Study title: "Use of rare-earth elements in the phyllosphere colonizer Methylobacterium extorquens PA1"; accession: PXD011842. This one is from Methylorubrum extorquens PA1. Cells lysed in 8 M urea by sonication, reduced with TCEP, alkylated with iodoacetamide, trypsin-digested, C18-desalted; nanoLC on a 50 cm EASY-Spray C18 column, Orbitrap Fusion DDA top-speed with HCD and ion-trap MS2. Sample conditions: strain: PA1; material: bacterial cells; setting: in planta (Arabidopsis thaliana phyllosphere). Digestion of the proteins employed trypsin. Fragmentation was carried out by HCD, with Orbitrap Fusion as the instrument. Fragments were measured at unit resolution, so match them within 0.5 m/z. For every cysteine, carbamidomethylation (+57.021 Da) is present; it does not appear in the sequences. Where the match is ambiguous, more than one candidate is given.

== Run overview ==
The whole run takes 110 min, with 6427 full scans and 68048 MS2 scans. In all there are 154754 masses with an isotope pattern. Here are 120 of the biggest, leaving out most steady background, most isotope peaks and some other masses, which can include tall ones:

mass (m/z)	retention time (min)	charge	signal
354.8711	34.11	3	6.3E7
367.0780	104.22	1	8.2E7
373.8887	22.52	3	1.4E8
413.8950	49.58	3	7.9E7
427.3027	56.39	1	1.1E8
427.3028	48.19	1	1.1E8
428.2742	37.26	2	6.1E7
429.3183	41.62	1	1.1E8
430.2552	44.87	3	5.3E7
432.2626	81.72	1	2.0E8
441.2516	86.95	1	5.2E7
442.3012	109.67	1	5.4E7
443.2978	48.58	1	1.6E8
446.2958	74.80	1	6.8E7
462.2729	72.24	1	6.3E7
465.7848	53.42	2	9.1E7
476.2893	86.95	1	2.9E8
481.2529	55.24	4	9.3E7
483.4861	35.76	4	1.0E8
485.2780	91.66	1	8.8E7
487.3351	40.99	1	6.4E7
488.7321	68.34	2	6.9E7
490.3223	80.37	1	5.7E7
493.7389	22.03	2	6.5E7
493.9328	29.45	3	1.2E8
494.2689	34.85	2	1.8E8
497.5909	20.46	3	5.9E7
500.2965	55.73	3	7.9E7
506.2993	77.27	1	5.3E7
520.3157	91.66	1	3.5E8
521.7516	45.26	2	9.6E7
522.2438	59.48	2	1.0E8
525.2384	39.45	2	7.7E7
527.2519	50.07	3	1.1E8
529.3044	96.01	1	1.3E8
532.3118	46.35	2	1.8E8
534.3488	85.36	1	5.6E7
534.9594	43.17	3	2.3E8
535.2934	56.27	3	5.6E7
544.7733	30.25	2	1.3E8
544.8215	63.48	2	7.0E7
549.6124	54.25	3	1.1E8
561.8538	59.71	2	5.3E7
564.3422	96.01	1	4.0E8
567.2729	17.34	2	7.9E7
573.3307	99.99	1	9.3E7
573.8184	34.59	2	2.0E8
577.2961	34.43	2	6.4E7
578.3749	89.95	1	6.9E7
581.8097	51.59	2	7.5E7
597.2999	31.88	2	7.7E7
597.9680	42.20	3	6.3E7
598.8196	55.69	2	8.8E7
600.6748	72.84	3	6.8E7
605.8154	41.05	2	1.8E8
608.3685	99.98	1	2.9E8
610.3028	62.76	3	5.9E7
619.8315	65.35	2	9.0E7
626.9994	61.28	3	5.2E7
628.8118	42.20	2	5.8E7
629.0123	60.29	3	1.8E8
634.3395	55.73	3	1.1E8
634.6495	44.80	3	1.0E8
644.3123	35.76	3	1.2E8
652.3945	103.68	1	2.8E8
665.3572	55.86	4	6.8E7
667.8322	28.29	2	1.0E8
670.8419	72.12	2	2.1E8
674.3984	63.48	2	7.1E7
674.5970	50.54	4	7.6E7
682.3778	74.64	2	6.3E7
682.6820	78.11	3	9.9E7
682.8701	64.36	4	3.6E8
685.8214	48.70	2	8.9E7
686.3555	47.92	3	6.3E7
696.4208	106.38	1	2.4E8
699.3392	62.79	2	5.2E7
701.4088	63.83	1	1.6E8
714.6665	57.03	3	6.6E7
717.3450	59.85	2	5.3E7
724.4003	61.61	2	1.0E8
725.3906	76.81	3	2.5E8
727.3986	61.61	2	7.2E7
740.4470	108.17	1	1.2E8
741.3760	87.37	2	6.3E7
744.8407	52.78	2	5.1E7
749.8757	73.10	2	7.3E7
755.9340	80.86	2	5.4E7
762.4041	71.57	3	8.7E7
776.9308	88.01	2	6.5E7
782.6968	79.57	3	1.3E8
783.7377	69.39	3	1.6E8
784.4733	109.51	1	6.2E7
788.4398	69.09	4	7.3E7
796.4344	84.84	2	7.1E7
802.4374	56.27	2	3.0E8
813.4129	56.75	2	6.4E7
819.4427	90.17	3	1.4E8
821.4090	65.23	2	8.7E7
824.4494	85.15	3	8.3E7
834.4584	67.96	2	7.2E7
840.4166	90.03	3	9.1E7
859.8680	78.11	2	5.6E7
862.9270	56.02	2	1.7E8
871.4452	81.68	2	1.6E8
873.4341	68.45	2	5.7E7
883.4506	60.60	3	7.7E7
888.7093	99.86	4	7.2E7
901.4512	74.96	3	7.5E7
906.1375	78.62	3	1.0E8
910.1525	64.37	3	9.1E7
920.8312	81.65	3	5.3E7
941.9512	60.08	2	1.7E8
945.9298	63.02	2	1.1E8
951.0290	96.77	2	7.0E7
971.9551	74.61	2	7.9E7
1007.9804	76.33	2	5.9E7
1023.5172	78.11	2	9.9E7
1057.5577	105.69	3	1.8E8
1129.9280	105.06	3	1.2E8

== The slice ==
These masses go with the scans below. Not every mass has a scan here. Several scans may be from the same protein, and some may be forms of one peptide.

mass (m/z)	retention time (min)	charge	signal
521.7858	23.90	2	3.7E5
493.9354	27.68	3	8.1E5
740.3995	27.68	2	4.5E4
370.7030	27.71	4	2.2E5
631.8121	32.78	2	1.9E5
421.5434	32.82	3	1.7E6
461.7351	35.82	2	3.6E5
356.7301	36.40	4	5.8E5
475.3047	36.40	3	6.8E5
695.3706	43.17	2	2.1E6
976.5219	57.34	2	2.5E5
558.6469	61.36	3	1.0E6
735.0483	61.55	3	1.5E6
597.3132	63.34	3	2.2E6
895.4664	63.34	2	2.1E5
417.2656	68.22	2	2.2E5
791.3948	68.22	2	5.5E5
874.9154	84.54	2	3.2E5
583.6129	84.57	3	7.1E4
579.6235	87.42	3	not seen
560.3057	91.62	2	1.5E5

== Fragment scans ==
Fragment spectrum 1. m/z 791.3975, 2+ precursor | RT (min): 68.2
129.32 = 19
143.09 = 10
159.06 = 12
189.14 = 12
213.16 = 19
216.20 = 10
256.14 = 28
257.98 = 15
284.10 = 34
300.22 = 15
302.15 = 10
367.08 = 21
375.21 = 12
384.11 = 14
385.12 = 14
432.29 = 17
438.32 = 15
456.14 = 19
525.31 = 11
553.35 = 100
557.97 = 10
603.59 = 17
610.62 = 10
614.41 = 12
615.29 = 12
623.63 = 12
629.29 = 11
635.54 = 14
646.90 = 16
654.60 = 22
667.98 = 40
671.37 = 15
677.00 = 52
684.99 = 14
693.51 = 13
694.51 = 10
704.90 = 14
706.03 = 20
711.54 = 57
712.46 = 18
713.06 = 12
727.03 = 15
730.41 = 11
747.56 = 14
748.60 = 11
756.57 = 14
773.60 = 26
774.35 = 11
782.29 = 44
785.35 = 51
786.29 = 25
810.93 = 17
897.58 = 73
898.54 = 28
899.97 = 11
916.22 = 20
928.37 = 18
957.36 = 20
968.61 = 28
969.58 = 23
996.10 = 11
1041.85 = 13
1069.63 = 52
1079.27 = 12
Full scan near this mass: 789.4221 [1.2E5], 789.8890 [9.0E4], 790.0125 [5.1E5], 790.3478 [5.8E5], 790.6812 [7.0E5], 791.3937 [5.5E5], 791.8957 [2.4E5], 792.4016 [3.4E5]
Peptide call: SAAPWTAWGTPPSPR
Certainty: very high, 99%
Protein: Monooxygenase (KEC54_19220, A0AAX3WDF8, Methylorubrum extorquens)
Ions assigned:
438.32,y4-H2O
553.35,y5
614.41,b6
654.60,y6
667.98,y12-H2O++
677.00,y12++
693.51,y7-H2O
711.54,y7
712.46,y7 iso1
782.29,parent-H2O++
897.58,y8
898.54,y8 iso1
928.37,b9
968.61,y9
1069.63,y10

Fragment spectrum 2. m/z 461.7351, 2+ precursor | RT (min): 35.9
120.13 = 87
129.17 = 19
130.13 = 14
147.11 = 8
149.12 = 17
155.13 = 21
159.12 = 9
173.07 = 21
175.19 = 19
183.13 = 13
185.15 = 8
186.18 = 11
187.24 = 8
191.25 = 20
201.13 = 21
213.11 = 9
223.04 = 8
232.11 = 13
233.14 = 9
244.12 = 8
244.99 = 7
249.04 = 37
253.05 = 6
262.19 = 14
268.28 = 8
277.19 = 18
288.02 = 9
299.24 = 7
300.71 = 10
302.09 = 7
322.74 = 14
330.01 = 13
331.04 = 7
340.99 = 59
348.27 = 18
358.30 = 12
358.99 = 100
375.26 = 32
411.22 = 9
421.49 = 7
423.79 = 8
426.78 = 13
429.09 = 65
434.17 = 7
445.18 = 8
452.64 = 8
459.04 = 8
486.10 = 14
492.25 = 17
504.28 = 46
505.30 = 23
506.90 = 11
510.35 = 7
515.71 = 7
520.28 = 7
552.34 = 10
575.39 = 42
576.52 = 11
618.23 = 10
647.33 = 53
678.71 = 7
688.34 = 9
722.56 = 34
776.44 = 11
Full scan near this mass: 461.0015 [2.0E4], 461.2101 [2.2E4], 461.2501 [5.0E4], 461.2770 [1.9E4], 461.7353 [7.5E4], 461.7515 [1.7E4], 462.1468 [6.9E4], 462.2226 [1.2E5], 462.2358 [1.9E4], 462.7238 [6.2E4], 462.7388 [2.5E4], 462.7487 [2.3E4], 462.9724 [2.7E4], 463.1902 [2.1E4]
Peptide call: EAFAEISR
Certainty: very high, 99%
Protein: Formate/nitrite transporter family protein (KEC54_01775, A0AAX3WII6, Methylorubrum extorquens)
Ions assigned:
120.13,immonium F
173.07,a2
175.19,y1
183.13,b2-H2O
201.13,b2
262.19,y2
348.27,b3
358.30,y3-NH3
375.26,y3
452.64,parent-H2O++
504.28,y4
520.28,a5
575.39,y5
576.52,y5 iso1
722.56,y6
776.44,y7-NH3

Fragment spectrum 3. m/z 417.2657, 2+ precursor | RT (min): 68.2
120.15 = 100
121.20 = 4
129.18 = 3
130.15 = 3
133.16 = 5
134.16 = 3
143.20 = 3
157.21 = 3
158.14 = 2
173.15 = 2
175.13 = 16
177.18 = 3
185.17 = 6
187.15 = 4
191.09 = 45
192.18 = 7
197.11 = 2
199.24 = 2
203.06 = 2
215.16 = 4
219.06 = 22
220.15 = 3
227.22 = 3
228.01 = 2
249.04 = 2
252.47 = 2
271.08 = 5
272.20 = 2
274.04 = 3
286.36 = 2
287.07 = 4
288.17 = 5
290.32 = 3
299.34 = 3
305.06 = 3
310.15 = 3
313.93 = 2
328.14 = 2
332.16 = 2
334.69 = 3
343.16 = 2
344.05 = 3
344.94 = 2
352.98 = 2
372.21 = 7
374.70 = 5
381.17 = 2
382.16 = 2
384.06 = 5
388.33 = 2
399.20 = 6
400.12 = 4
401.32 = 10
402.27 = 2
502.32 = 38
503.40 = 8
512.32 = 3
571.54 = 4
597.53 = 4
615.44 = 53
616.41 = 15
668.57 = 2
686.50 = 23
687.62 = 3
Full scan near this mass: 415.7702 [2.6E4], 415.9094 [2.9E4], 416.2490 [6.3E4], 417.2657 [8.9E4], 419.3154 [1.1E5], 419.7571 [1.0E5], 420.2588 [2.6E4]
Peptide call: FALTLLR
Certainty: very high, 99%
Protein: Glycosyl transferase family 2 (KEC54_04140, A0AAX3WGS8, Methylorubrum extorquens)
Ions assigned:
175.13,y1
191.09,a2
219.06,b2
288.17,y2
332.16,b3
401.32,y3
402.27,y3 iso1
502.32,y4
503.40,y4 iso1
615.44,y5
616.41,y5 iso1
686.50,y6
687.62,y6 iso1

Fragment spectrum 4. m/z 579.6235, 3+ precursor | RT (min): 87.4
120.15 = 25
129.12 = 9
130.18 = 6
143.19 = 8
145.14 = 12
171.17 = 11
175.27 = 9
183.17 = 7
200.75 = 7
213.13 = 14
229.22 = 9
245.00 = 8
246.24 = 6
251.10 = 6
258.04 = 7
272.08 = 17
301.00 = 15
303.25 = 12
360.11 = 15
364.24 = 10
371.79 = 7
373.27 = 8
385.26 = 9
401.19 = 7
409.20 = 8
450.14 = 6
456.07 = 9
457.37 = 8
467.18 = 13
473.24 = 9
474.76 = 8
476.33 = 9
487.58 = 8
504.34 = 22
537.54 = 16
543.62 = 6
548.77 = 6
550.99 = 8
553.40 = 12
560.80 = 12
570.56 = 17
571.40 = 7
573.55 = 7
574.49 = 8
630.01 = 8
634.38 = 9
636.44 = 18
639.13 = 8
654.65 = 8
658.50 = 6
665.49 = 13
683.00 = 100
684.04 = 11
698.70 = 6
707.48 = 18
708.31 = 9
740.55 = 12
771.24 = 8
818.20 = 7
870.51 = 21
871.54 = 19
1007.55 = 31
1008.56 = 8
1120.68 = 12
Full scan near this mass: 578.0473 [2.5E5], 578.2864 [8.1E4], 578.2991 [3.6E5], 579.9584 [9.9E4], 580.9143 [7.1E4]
Peptide call: SGIDPFLHYAWFGAR
Certainty: low, 50%
Runners-up: SGLDPFLHYAWFGAR [low, 50%]
The I/L forms fit the peaks equally well.
Protein: Glycosyl transferase family 2 (KEC54_04140, A0AAX3WGS8, Methylorubrum extorquens)
Ions assigned for the first candidate:
120.15,immonium F
145.14,b2
175.27,y1
229.22,y2-NH3
303.25,y3
373.27,b4
504.34,y8++
560.80,y9++
634.38,y10++
636.44,y5
683.00,y11++
707.48,y6
708.31,y6 iso1
740.55,y12++
870.51,y7
1007.55,y8
1008.56,y8 iso1
1120.68,y9

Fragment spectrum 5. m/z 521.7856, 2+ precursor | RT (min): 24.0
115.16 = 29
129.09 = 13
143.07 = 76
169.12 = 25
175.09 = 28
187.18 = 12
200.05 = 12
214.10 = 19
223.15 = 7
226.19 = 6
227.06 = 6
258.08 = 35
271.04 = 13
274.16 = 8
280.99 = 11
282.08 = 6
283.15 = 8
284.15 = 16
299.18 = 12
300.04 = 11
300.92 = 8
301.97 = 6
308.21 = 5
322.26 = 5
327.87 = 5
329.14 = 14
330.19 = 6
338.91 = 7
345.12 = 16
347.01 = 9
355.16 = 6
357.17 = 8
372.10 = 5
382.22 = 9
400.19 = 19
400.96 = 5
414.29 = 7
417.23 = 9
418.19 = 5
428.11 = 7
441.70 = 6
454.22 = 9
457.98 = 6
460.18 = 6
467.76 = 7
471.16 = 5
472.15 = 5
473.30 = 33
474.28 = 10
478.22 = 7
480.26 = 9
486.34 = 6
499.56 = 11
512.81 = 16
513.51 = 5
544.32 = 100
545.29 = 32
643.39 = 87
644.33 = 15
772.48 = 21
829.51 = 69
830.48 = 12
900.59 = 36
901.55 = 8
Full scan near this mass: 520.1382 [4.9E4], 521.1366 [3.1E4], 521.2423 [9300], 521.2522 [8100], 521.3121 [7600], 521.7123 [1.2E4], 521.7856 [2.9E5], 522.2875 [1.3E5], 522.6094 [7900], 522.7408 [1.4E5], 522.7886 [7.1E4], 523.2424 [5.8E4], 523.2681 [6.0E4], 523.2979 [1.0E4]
Peptide call: AAAGEVAQAVR
Certainty: very high, 99%
Protein: Monooxygenase (KEC54_19220, A0AAX3WDF8, Methylorubrum extorquens)
Ions assigned:
115.16,a2
143.07,b2
175.09,y1
214.10,b3
271.04,b4
274.16,y2
322.26,y6++
345.12,y3
382.22,b5-H2O
400.19,b5
473.30,y4
474.28,y4 iso1
486.34,y10++
512.81,parent-H2O++
544.32,y5
545.29,y5 iso1
643.39,y6
644.33,y6 iso1
772.48,y7
829.51,y8
830.48,y8 iso1
900.59,y9
901.55,y9 iso1

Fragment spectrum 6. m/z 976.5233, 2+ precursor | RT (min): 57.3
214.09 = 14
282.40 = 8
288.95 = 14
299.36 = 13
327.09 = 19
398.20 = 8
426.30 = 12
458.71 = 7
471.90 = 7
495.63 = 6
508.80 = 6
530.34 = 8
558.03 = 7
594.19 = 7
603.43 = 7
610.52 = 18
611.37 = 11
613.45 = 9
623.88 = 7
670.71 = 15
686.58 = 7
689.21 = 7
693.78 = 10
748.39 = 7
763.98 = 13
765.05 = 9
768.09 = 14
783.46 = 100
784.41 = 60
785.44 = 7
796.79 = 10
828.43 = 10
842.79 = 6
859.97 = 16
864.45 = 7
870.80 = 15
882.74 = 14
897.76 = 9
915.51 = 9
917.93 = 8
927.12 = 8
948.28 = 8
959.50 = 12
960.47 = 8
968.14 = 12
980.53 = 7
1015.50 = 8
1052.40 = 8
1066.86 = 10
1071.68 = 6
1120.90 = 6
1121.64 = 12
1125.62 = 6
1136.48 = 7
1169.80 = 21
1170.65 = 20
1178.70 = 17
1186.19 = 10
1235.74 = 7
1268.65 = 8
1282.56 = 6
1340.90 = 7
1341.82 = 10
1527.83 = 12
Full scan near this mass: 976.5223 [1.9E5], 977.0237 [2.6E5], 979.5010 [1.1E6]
Peptide call: AAALVADYGTHVPGVQINR
Certainty: very high, 99%
Protein: Acetyl-CoA C-acetyltransferase (KEC54_17890, A0AAX3WCM6, Methylorubrum extorquens)
Ions assigned:
214.09,b3
288.95,y2
299.36,a4
327.09,b4
398.20,a5
426.30,b5
530.34,y4
594.19,b7-H2O
686.58,y6
763.98,y14++
783.46,y7
784.41,y7 iso1
864.45,y8-H2O
882.74,y8
915.51,b10-H2O
1052.40,b11-H2O
1169.80,b12
1340.90,y12

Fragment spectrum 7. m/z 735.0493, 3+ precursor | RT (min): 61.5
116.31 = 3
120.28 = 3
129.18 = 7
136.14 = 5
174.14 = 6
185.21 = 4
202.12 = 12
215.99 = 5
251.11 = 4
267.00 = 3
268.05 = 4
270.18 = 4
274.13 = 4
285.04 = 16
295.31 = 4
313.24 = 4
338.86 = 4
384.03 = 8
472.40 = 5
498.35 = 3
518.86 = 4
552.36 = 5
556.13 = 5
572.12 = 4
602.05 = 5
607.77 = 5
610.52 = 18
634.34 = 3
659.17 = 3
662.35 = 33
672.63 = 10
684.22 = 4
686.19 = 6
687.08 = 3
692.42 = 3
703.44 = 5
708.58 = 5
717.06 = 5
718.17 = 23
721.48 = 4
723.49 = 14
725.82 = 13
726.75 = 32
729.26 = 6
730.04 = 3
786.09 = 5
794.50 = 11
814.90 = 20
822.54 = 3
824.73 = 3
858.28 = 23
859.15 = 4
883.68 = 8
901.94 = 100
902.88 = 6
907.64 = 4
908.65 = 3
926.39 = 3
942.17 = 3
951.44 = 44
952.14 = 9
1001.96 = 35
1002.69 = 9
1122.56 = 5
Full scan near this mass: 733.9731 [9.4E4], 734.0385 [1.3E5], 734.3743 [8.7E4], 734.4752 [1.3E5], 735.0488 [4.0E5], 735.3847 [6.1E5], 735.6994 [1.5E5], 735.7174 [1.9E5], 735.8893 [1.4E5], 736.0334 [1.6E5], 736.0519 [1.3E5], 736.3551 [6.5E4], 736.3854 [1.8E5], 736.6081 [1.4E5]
Peptide call: NSTVSSGQVEILRDVQSEVR
Certainty: very high, 99%
Protein: Hypoxanthine phosphoribosyltransferase (hpt, A0A2N9AQD2, Methylorubrum extorquens)
Ions assigned:
174.14,a2
202.12,b2
274.13,y2
285.04,b3-H2O
672.63,y11++
786.09,y13++
814.90,y14++
858.28,y15++
901.94,y16++
951.44,y17++
1001.96,y18++

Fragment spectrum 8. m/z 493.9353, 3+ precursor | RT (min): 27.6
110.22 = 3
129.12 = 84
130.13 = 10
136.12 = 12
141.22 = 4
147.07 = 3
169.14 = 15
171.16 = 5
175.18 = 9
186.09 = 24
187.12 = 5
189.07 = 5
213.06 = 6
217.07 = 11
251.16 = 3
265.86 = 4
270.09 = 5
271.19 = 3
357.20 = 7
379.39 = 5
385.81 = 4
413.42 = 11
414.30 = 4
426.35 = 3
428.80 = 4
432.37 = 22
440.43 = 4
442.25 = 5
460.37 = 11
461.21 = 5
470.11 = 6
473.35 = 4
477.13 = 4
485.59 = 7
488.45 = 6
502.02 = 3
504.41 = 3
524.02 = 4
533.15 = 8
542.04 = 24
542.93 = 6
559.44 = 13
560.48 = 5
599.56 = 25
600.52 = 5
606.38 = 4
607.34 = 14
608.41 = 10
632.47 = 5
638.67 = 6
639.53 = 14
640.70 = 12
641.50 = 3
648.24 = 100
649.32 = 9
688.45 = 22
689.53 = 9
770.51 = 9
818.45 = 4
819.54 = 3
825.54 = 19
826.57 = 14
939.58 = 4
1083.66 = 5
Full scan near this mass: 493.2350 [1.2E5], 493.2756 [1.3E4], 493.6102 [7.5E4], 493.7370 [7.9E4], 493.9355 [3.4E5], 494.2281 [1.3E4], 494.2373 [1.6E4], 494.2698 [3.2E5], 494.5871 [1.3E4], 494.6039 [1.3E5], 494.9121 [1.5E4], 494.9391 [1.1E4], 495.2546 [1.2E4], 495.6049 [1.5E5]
Peptide call: GKPDGSLHEVTALR
Certainty: very high, 99%
Protein: Acetyl-CoA C-acetyltransferase (KEC54_17890, A0AAX3WCM6, Methylorubrum extorquens)
Ions assigned:
110.22,immonium H
169.14,b2-NH3
175.18,y1
186.09,b2
413.42,y7++
432.37,y12+++
442.25,y4-H2O
460.37,y4
542.04,y10++
559.44,y5
560.48,y5 iso1
599.56,y11++
648.24,y12++
688.45,y6
689.53,y6 iso1
825.54,y7

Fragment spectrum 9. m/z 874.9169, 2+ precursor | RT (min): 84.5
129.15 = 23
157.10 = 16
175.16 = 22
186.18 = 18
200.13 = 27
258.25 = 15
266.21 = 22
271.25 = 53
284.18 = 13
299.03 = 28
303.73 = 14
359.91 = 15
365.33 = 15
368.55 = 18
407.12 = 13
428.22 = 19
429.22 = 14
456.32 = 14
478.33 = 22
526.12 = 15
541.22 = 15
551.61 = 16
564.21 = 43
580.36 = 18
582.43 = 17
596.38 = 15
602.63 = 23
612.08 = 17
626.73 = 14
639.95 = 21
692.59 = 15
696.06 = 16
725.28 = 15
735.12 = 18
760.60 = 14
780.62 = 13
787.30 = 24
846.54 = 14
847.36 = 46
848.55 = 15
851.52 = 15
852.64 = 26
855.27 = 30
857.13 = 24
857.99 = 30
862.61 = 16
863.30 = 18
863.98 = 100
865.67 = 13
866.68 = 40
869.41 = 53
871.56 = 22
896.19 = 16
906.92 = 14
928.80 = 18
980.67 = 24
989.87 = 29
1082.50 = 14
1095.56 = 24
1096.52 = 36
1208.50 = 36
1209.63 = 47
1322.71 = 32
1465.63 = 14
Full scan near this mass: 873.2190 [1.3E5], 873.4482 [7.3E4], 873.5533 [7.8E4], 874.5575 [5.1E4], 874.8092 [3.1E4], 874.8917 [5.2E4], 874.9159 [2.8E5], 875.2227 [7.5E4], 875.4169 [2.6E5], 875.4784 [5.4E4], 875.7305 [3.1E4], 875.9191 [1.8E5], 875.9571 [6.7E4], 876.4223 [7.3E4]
Peptide call: AAGVEIIDDWDGFGQR
Certainty: very high, 99%
Protein: Monooxygenase (KEC54_19220, A0AAX3WDF8, Methylorubrum extorquens)
Ions assigned:
157.10,y1-H2O
175.16,y1
200.13,b3
271.25,a4
299.03,b4
428.22,b5
541.22,b6
564.21,y5
847.36,y7-H2O
848.55,y7-H2O iso1
980.67,y8
1095.56,y9
1208.50,y10

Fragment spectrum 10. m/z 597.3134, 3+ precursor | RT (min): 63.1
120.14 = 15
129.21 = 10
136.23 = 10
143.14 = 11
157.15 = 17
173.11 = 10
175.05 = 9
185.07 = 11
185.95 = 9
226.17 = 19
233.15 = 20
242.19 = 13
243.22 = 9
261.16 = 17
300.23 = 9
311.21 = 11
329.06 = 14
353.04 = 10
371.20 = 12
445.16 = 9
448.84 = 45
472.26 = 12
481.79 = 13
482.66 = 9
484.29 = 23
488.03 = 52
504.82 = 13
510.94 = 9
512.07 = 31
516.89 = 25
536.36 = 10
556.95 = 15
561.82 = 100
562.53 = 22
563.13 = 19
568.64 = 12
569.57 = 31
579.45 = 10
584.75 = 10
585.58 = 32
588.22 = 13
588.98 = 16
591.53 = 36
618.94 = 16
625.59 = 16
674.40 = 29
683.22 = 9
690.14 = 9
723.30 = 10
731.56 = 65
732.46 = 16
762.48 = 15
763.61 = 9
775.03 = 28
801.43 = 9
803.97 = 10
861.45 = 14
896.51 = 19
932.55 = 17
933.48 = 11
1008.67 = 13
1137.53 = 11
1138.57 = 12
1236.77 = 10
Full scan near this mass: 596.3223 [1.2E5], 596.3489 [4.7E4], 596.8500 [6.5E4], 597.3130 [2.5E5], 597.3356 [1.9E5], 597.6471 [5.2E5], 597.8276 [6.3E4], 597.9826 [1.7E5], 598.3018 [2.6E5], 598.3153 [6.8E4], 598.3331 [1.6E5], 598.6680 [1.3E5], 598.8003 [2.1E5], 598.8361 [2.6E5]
Peptide call: AGLSPQVEFVHLSSYR
Certainty: very high, 99%
Protein: Hypoxanthine phosphoribosyltransferase (hpt, A0A2N9AQD2, Methylorubrum extorquens)
Ions assigned:
120.14,immonium F
129.21,b2
136.23,immonium Y
157.15,y1-H2O
175.05,y1
242.19,b3
311.21,b4-H2O
329.06,b4
488.03,y12+++
504.82,y8++
512.07,y4
536.36,b6-H2O
569.57,y9++
591.53,parent-H2O+++
618.94,y10++
683.22,y11++ or b13++
731.56,y12++
762.48,y6
763.61,y6 iso1
775.03,y13++
861.45,y7
1008.67,y8
1137.53,y9
1236.77,y10

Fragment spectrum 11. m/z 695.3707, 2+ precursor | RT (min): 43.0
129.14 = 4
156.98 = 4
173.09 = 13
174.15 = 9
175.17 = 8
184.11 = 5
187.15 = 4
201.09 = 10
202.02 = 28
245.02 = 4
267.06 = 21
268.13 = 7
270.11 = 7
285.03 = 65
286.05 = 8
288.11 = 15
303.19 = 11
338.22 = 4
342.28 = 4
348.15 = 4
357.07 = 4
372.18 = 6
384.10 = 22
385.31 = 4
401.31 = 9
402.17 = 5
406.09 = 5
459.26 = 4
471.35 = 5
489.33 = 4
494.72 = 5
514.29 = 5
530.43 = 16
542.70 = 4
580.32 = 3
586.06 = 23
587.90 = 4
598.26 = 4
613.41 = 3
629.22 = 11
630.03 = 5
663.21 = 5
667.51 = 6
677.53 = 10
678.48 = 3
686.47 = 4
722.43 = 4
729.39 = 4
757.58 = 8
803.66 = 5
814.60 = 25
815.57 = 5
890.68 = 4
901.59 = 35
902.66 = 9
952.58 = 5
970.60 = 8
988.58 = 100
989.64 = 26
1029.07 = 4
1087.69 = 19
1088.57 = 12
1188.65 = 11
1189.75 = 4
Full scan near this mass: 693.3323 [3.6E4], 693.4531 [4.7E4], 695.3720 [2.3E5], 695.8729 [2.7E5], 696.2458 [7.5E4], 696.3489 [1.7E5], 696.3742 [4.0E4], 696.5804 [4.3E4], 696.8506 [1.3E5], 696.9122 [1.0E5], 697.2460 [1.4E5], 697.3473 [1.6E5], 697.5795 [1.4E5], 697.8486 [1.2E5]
Peptide call: NSTVSSGQVEILR
Certainty: very high, 99%
Protein: Hypoxanthine phosphoribosyltransferase (hpt, A0A2N9AQD2, Methylorubrum extorquens)
Ions assigned:
184.11,b2-H2O
202.02,b2
285.03,b3-H2O
288.11,y2
303.19,b3
384.10,b4-H2O
401.31,y3
471.35,b5-H2O
489.33,b5
530.43,y4
586.06,y11-H2O++
629.22,y5
630.03,y5 iso1
686.47,parent-H2O++
757.58,y6
814.60,y7
815.57,y7 iso1
901.59,y8
902.66,y8 iso1
970.60,y9-H2O
988.58,y9
1087.69,y10
1088.57,y10 iso1
1188.65,y11
1189.75,y11 iso1

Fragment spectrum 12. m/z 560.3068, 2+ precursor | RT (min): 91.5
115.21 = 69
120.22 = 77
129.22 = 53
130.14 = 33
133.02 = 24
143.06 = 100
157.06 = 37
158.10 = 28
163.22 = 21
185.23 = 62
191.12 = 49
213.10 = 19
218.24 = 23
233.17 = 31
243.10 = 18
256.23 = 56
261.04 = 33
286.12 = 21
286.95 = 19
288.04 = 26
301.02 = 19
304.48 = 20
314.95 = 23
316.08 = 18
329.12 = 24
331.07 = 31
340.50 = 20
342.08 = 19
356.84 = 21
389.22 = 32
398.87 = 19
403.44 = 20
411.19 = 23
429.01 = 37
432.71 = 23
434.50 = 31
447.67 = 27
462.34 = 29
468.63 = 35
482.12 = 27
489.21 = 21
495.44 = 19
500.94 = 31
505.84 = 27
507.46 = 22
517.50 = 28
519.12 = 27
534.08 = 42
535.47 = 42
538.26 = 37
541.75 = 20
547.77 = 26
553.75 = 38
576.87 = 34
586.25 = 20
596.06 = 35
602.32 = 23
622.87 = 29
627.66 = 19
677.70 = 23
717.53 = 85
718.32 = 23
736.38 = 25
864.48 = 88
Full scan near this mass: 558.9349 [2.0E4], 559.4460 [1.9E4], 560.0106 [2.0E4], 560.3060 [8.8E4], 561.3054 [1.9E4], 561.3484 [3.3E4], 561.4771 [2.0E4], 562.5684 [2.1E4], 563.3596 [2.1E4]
Peptide call: [Carbamyl]-VLFDEAAIAK
Certainty: high, 85%
Runners-up: something unlisted [very low, 15%]
Protein: Hypoxanthine phosphoribosyltransferase (hpt, A0A2N9AQD2, Methylorubrum extorquens)
Ions assigned:
115.21,a1
120.22,immonium F
129.22,y1-H2O
143.06,b1
218.24,y2
256.23,b2
331.07,y3
403.44,b3
432.71,y8++
602.32,y6
717.53,y7
864.48,y8

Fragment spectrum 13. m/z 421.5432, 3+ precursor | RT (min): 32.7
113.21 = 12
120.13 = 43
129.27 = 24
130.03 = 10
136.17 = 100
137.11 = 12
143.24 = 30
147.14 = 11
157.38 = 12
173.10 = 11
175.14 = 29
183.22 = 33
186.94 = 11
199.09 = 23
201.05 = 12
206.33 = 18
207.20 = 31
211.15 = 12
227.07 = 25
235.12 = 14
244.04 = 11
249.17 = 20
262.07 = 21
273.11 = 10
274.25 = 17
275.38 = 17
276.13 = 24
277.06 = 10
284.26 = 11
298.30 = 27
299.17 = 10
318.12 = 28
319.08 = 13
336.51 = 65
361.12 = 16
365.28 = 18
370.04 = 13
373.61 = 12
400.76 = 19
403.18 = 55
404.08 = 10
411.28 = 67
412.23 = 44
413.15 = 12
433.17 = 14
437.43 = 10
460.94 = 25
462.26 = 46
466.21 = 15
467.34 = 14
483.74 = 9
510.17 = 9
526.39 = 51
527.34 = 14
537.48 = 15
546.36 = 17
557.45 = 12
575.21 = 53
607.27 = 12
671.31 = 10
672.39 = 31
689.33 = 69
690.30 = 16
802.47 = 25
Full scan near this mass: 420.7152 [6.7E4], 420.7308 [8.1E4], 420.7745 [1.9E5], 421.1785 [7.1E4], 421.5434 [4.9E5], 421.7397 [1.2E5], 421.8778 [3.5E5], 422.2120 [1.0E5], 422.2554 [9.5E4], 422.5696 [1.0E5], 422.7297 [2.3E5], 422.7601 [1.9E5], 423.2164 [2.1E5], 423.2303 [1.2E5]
Peptide call: PEAYIYDHVR
Certainty: very high, 99%
Protein: Acetyl-CoA C-acetyltransferase (KEC54_17890, A0AAX3WCM6, Methylorubrum extorquens)
Ions assigned:
136.17,immonium Y
175.14,y1
199.09,a2
206.33,y3++
227.07,b2
274.25,y2
411.28,y3
483.74,y7++
526.39,y4
527.34,y4 iso1
689.33,y5
690.30,y5 iso1
802.47,y6

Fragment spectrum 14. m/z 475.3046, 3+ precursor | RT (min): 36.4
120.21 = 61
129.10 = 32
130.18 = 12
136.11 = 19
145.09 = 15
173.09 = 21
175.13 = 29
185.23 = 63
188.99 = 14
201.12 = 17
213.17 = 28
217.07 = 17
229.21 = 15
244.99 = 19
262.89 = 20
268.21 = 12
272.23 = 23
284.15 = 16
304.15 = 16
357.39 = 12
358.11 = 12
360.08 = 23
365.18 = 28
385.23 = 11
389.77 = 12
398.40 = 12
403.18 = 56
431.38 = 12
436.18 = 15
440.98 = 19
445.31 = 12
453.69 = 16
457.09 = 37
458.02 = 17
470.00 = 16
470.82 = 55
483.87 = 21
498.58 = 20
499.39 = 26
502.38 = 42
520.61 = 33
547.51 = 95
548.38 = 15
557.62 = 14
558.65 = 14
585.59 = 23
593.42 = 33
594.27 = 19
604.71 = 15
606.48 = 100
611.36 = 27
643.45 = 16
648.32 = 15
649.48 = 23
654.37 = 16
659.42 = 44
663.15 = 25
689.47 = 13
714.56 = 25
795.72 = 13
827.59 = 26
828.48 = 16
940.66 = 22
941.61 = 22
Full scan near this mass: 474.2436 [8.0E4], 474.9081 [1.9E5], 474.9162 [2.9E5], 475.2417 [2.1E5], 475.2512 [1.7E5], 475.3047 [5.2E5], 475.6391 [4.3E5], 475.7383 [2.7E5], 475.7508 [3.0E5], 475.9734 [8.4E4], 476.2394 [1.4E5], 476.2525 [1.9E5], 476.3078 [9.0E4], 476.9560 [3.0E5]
Peptide call: VLTAVLLEKPGKR
Certainty: very high, 99%
Protein: Hypoxanthine phosphoribosyltransferase (hpt, A0A2N9AQD2, Methylorubrum extorquens)
Ions assigned:
175.13,y1
185.23,a2
213.17,b2
358.11,y6++
360.08,y3
385.23,b4
457.09,y4
470.82,y8++
520.61,y9++
585.59,y5
606.48,y11++
663.15,y12++
714.56,y6
827.59,y7
828.48,y7 iso1
940.66,y8

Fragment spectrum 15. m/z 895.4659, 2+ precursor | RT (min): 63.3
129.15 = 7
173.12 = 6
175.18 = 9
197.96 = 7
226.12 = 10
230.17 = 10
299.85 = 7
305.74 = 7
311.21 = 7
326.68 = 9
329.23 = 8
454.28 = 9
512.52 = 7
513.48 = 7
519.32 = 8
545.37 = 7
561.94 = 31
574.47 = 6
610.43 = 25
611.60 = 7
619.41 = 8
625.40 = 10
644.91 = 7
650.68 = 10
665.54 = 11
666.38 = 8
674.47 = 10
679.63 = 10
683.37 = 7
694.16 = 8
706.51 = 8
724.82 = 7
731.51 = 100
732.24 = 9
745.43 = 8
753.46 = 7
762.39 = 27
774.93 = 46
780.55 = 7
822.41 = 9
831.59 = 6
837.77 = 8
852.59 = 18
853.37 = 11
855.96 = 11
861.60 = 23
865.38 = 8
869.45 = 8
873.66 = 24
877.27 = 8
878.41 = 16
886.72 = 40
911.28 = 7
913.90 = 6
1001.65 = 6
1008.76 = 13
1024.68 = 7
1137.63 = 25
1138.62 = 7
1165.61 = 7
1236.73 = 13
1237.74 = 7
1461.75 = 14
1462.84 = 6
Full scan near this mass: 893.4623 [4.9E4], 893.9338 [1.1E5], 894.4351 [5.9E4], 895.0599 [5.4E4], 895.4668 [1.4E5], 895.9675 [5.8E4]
Same neutral mass as scan 10, at another charge and at about the same time. The peaks in common include scan 10's y1, y6, y7, y8, y9, y10, y12++ and y13++.
Peptide call: AGLSPQVEFVHLSSYR
Certainty: very high, 99%
Protein: Hypoxanthine phosphoribosyltransferase (hpt, A0A2N9AQD2, Methylorubrum extorquens)
Ions assigned:
129.15,b2
175.18,y1
311.21,b4-H2O
329.23,b4
625.40,y5
731.51,y12++
745.43,y6-NH3
762.39,y6
774.93,y13++
831.59,y14++
861.60,y7
886.72,parent-H2O++
1008.76,y8
1137.63,y9
1138.62,y9 iso1
1165.61,b11
1236.73,y10
1237.74,y10 iso1
1461.75,y12
1462.84,y12 iso1

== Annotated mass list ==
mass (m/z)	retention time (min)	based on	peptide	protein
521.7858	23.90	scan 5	AAAGEVAQAVR	Monooxygenase (A0AAX3WDF8)
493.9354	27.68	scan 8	GKPDGSLHEVTALR	Acetyl-CoA C-acetyltransferase (A0AAX3WCM6)
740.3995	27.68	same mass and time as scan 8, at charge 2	GKPDGSLHEVTALR	Acetyl-CoA C-acetyltransferase (A0AAX3WCM6)
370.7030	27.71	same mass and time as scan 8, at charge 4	GKPDGSLHEVTALR	Acetyl-CoA C-acetyltransferase (A0AAX3WCM6)
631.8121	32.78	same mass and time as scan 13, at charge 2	PEAYIYDHVR	Acetyl-CoA C-acetyltransferase (A0AAX3WCM6)
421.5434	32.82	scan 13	PEAYIYDHVR	Acetyl-CoA C-acetyltransferase (A0AAX3WCM6)
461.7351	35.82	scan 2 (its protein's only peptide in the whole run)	EAFAEISR	Formate/nitrite transporter family protein (A0AAX3WII6) (rests on one peptide)
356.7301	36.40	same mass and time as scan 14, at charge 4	VLTAVLLEKPGKR	hpt
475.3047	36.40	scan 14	VLTAVLLEKPGKR	hpt
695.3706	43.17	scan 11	NSTVSSGQVEILR	hpt
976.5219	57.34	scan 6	AAALVADYGTHVPGVQINR	Acetyl-CoA C-acetyltransferase (A0AAX3WCM6)
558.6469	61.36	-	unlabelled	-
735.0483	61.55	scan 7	NSTVSSGQVEILRDVQSEVR	hpt
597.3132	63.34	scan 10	AGLSPQVEFVHLSSYR	hpt
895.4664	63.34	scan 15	AGLSPQVEFVHLSSYR	hpt
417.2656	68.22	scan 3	FALTLLR	Glycosyl transferase family 2 (A0AAX3WGS8)
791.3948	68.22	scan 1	SAAPWTAWGTPPSPR	Monooxygenase (A0AAX3WDF8)
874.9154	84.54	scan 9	AAGVEIIDDWDGFGQR	Monooxygenase (A0AAX3WDF8)
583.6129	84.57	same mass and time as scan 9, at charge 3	AAGVEIIDDWDGFGQR	Monooxygenase (A0AAX3WDF8)
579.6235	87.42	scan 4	SGIDPFLHYAWFGAR (I or L uncertain)	Glycosyl transferase family 2 (A0AAX3WGS8)
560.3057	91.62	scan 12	[Carbamyl]-VLFDEAAIAK	hpt

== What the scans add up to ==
- Scans 1, 5 and 9: 3 peptides of Monooxygenase (KEC54_19220, A0AAX3WDF8, Methylorubrum extorquens). These scans cover residues 9-23, 197-212 and 258-268 of its 420 residues.
- Scans 3 and 4: 2 peptides of Glycosyl transferase family 2 (KEC54_04140, A0AAX3WGS8, Methylorubrum extorquens). These scans cover residues 44-58 and 168-174 of its 294 residues.
- Scans 6, 8 and 13: 3 peptides of Acetyl-CoA C-acetyltransferase (KEC54_17890, A0AAX3WCM6, Methylorubrum extorquens). These scans cover residues 2-11, 17-30 and 71-89 of its 402 residues.
- Scans 7, 10, 11, 12, 14 and 15: 5 peptides of Hypoxanthine phosphoribosyltransferase (hpt, A0A2N9AQD2, Methylorubrum extorquens). These scans cover residues 35-44, 84-119 and 151-163 of its 214 residues.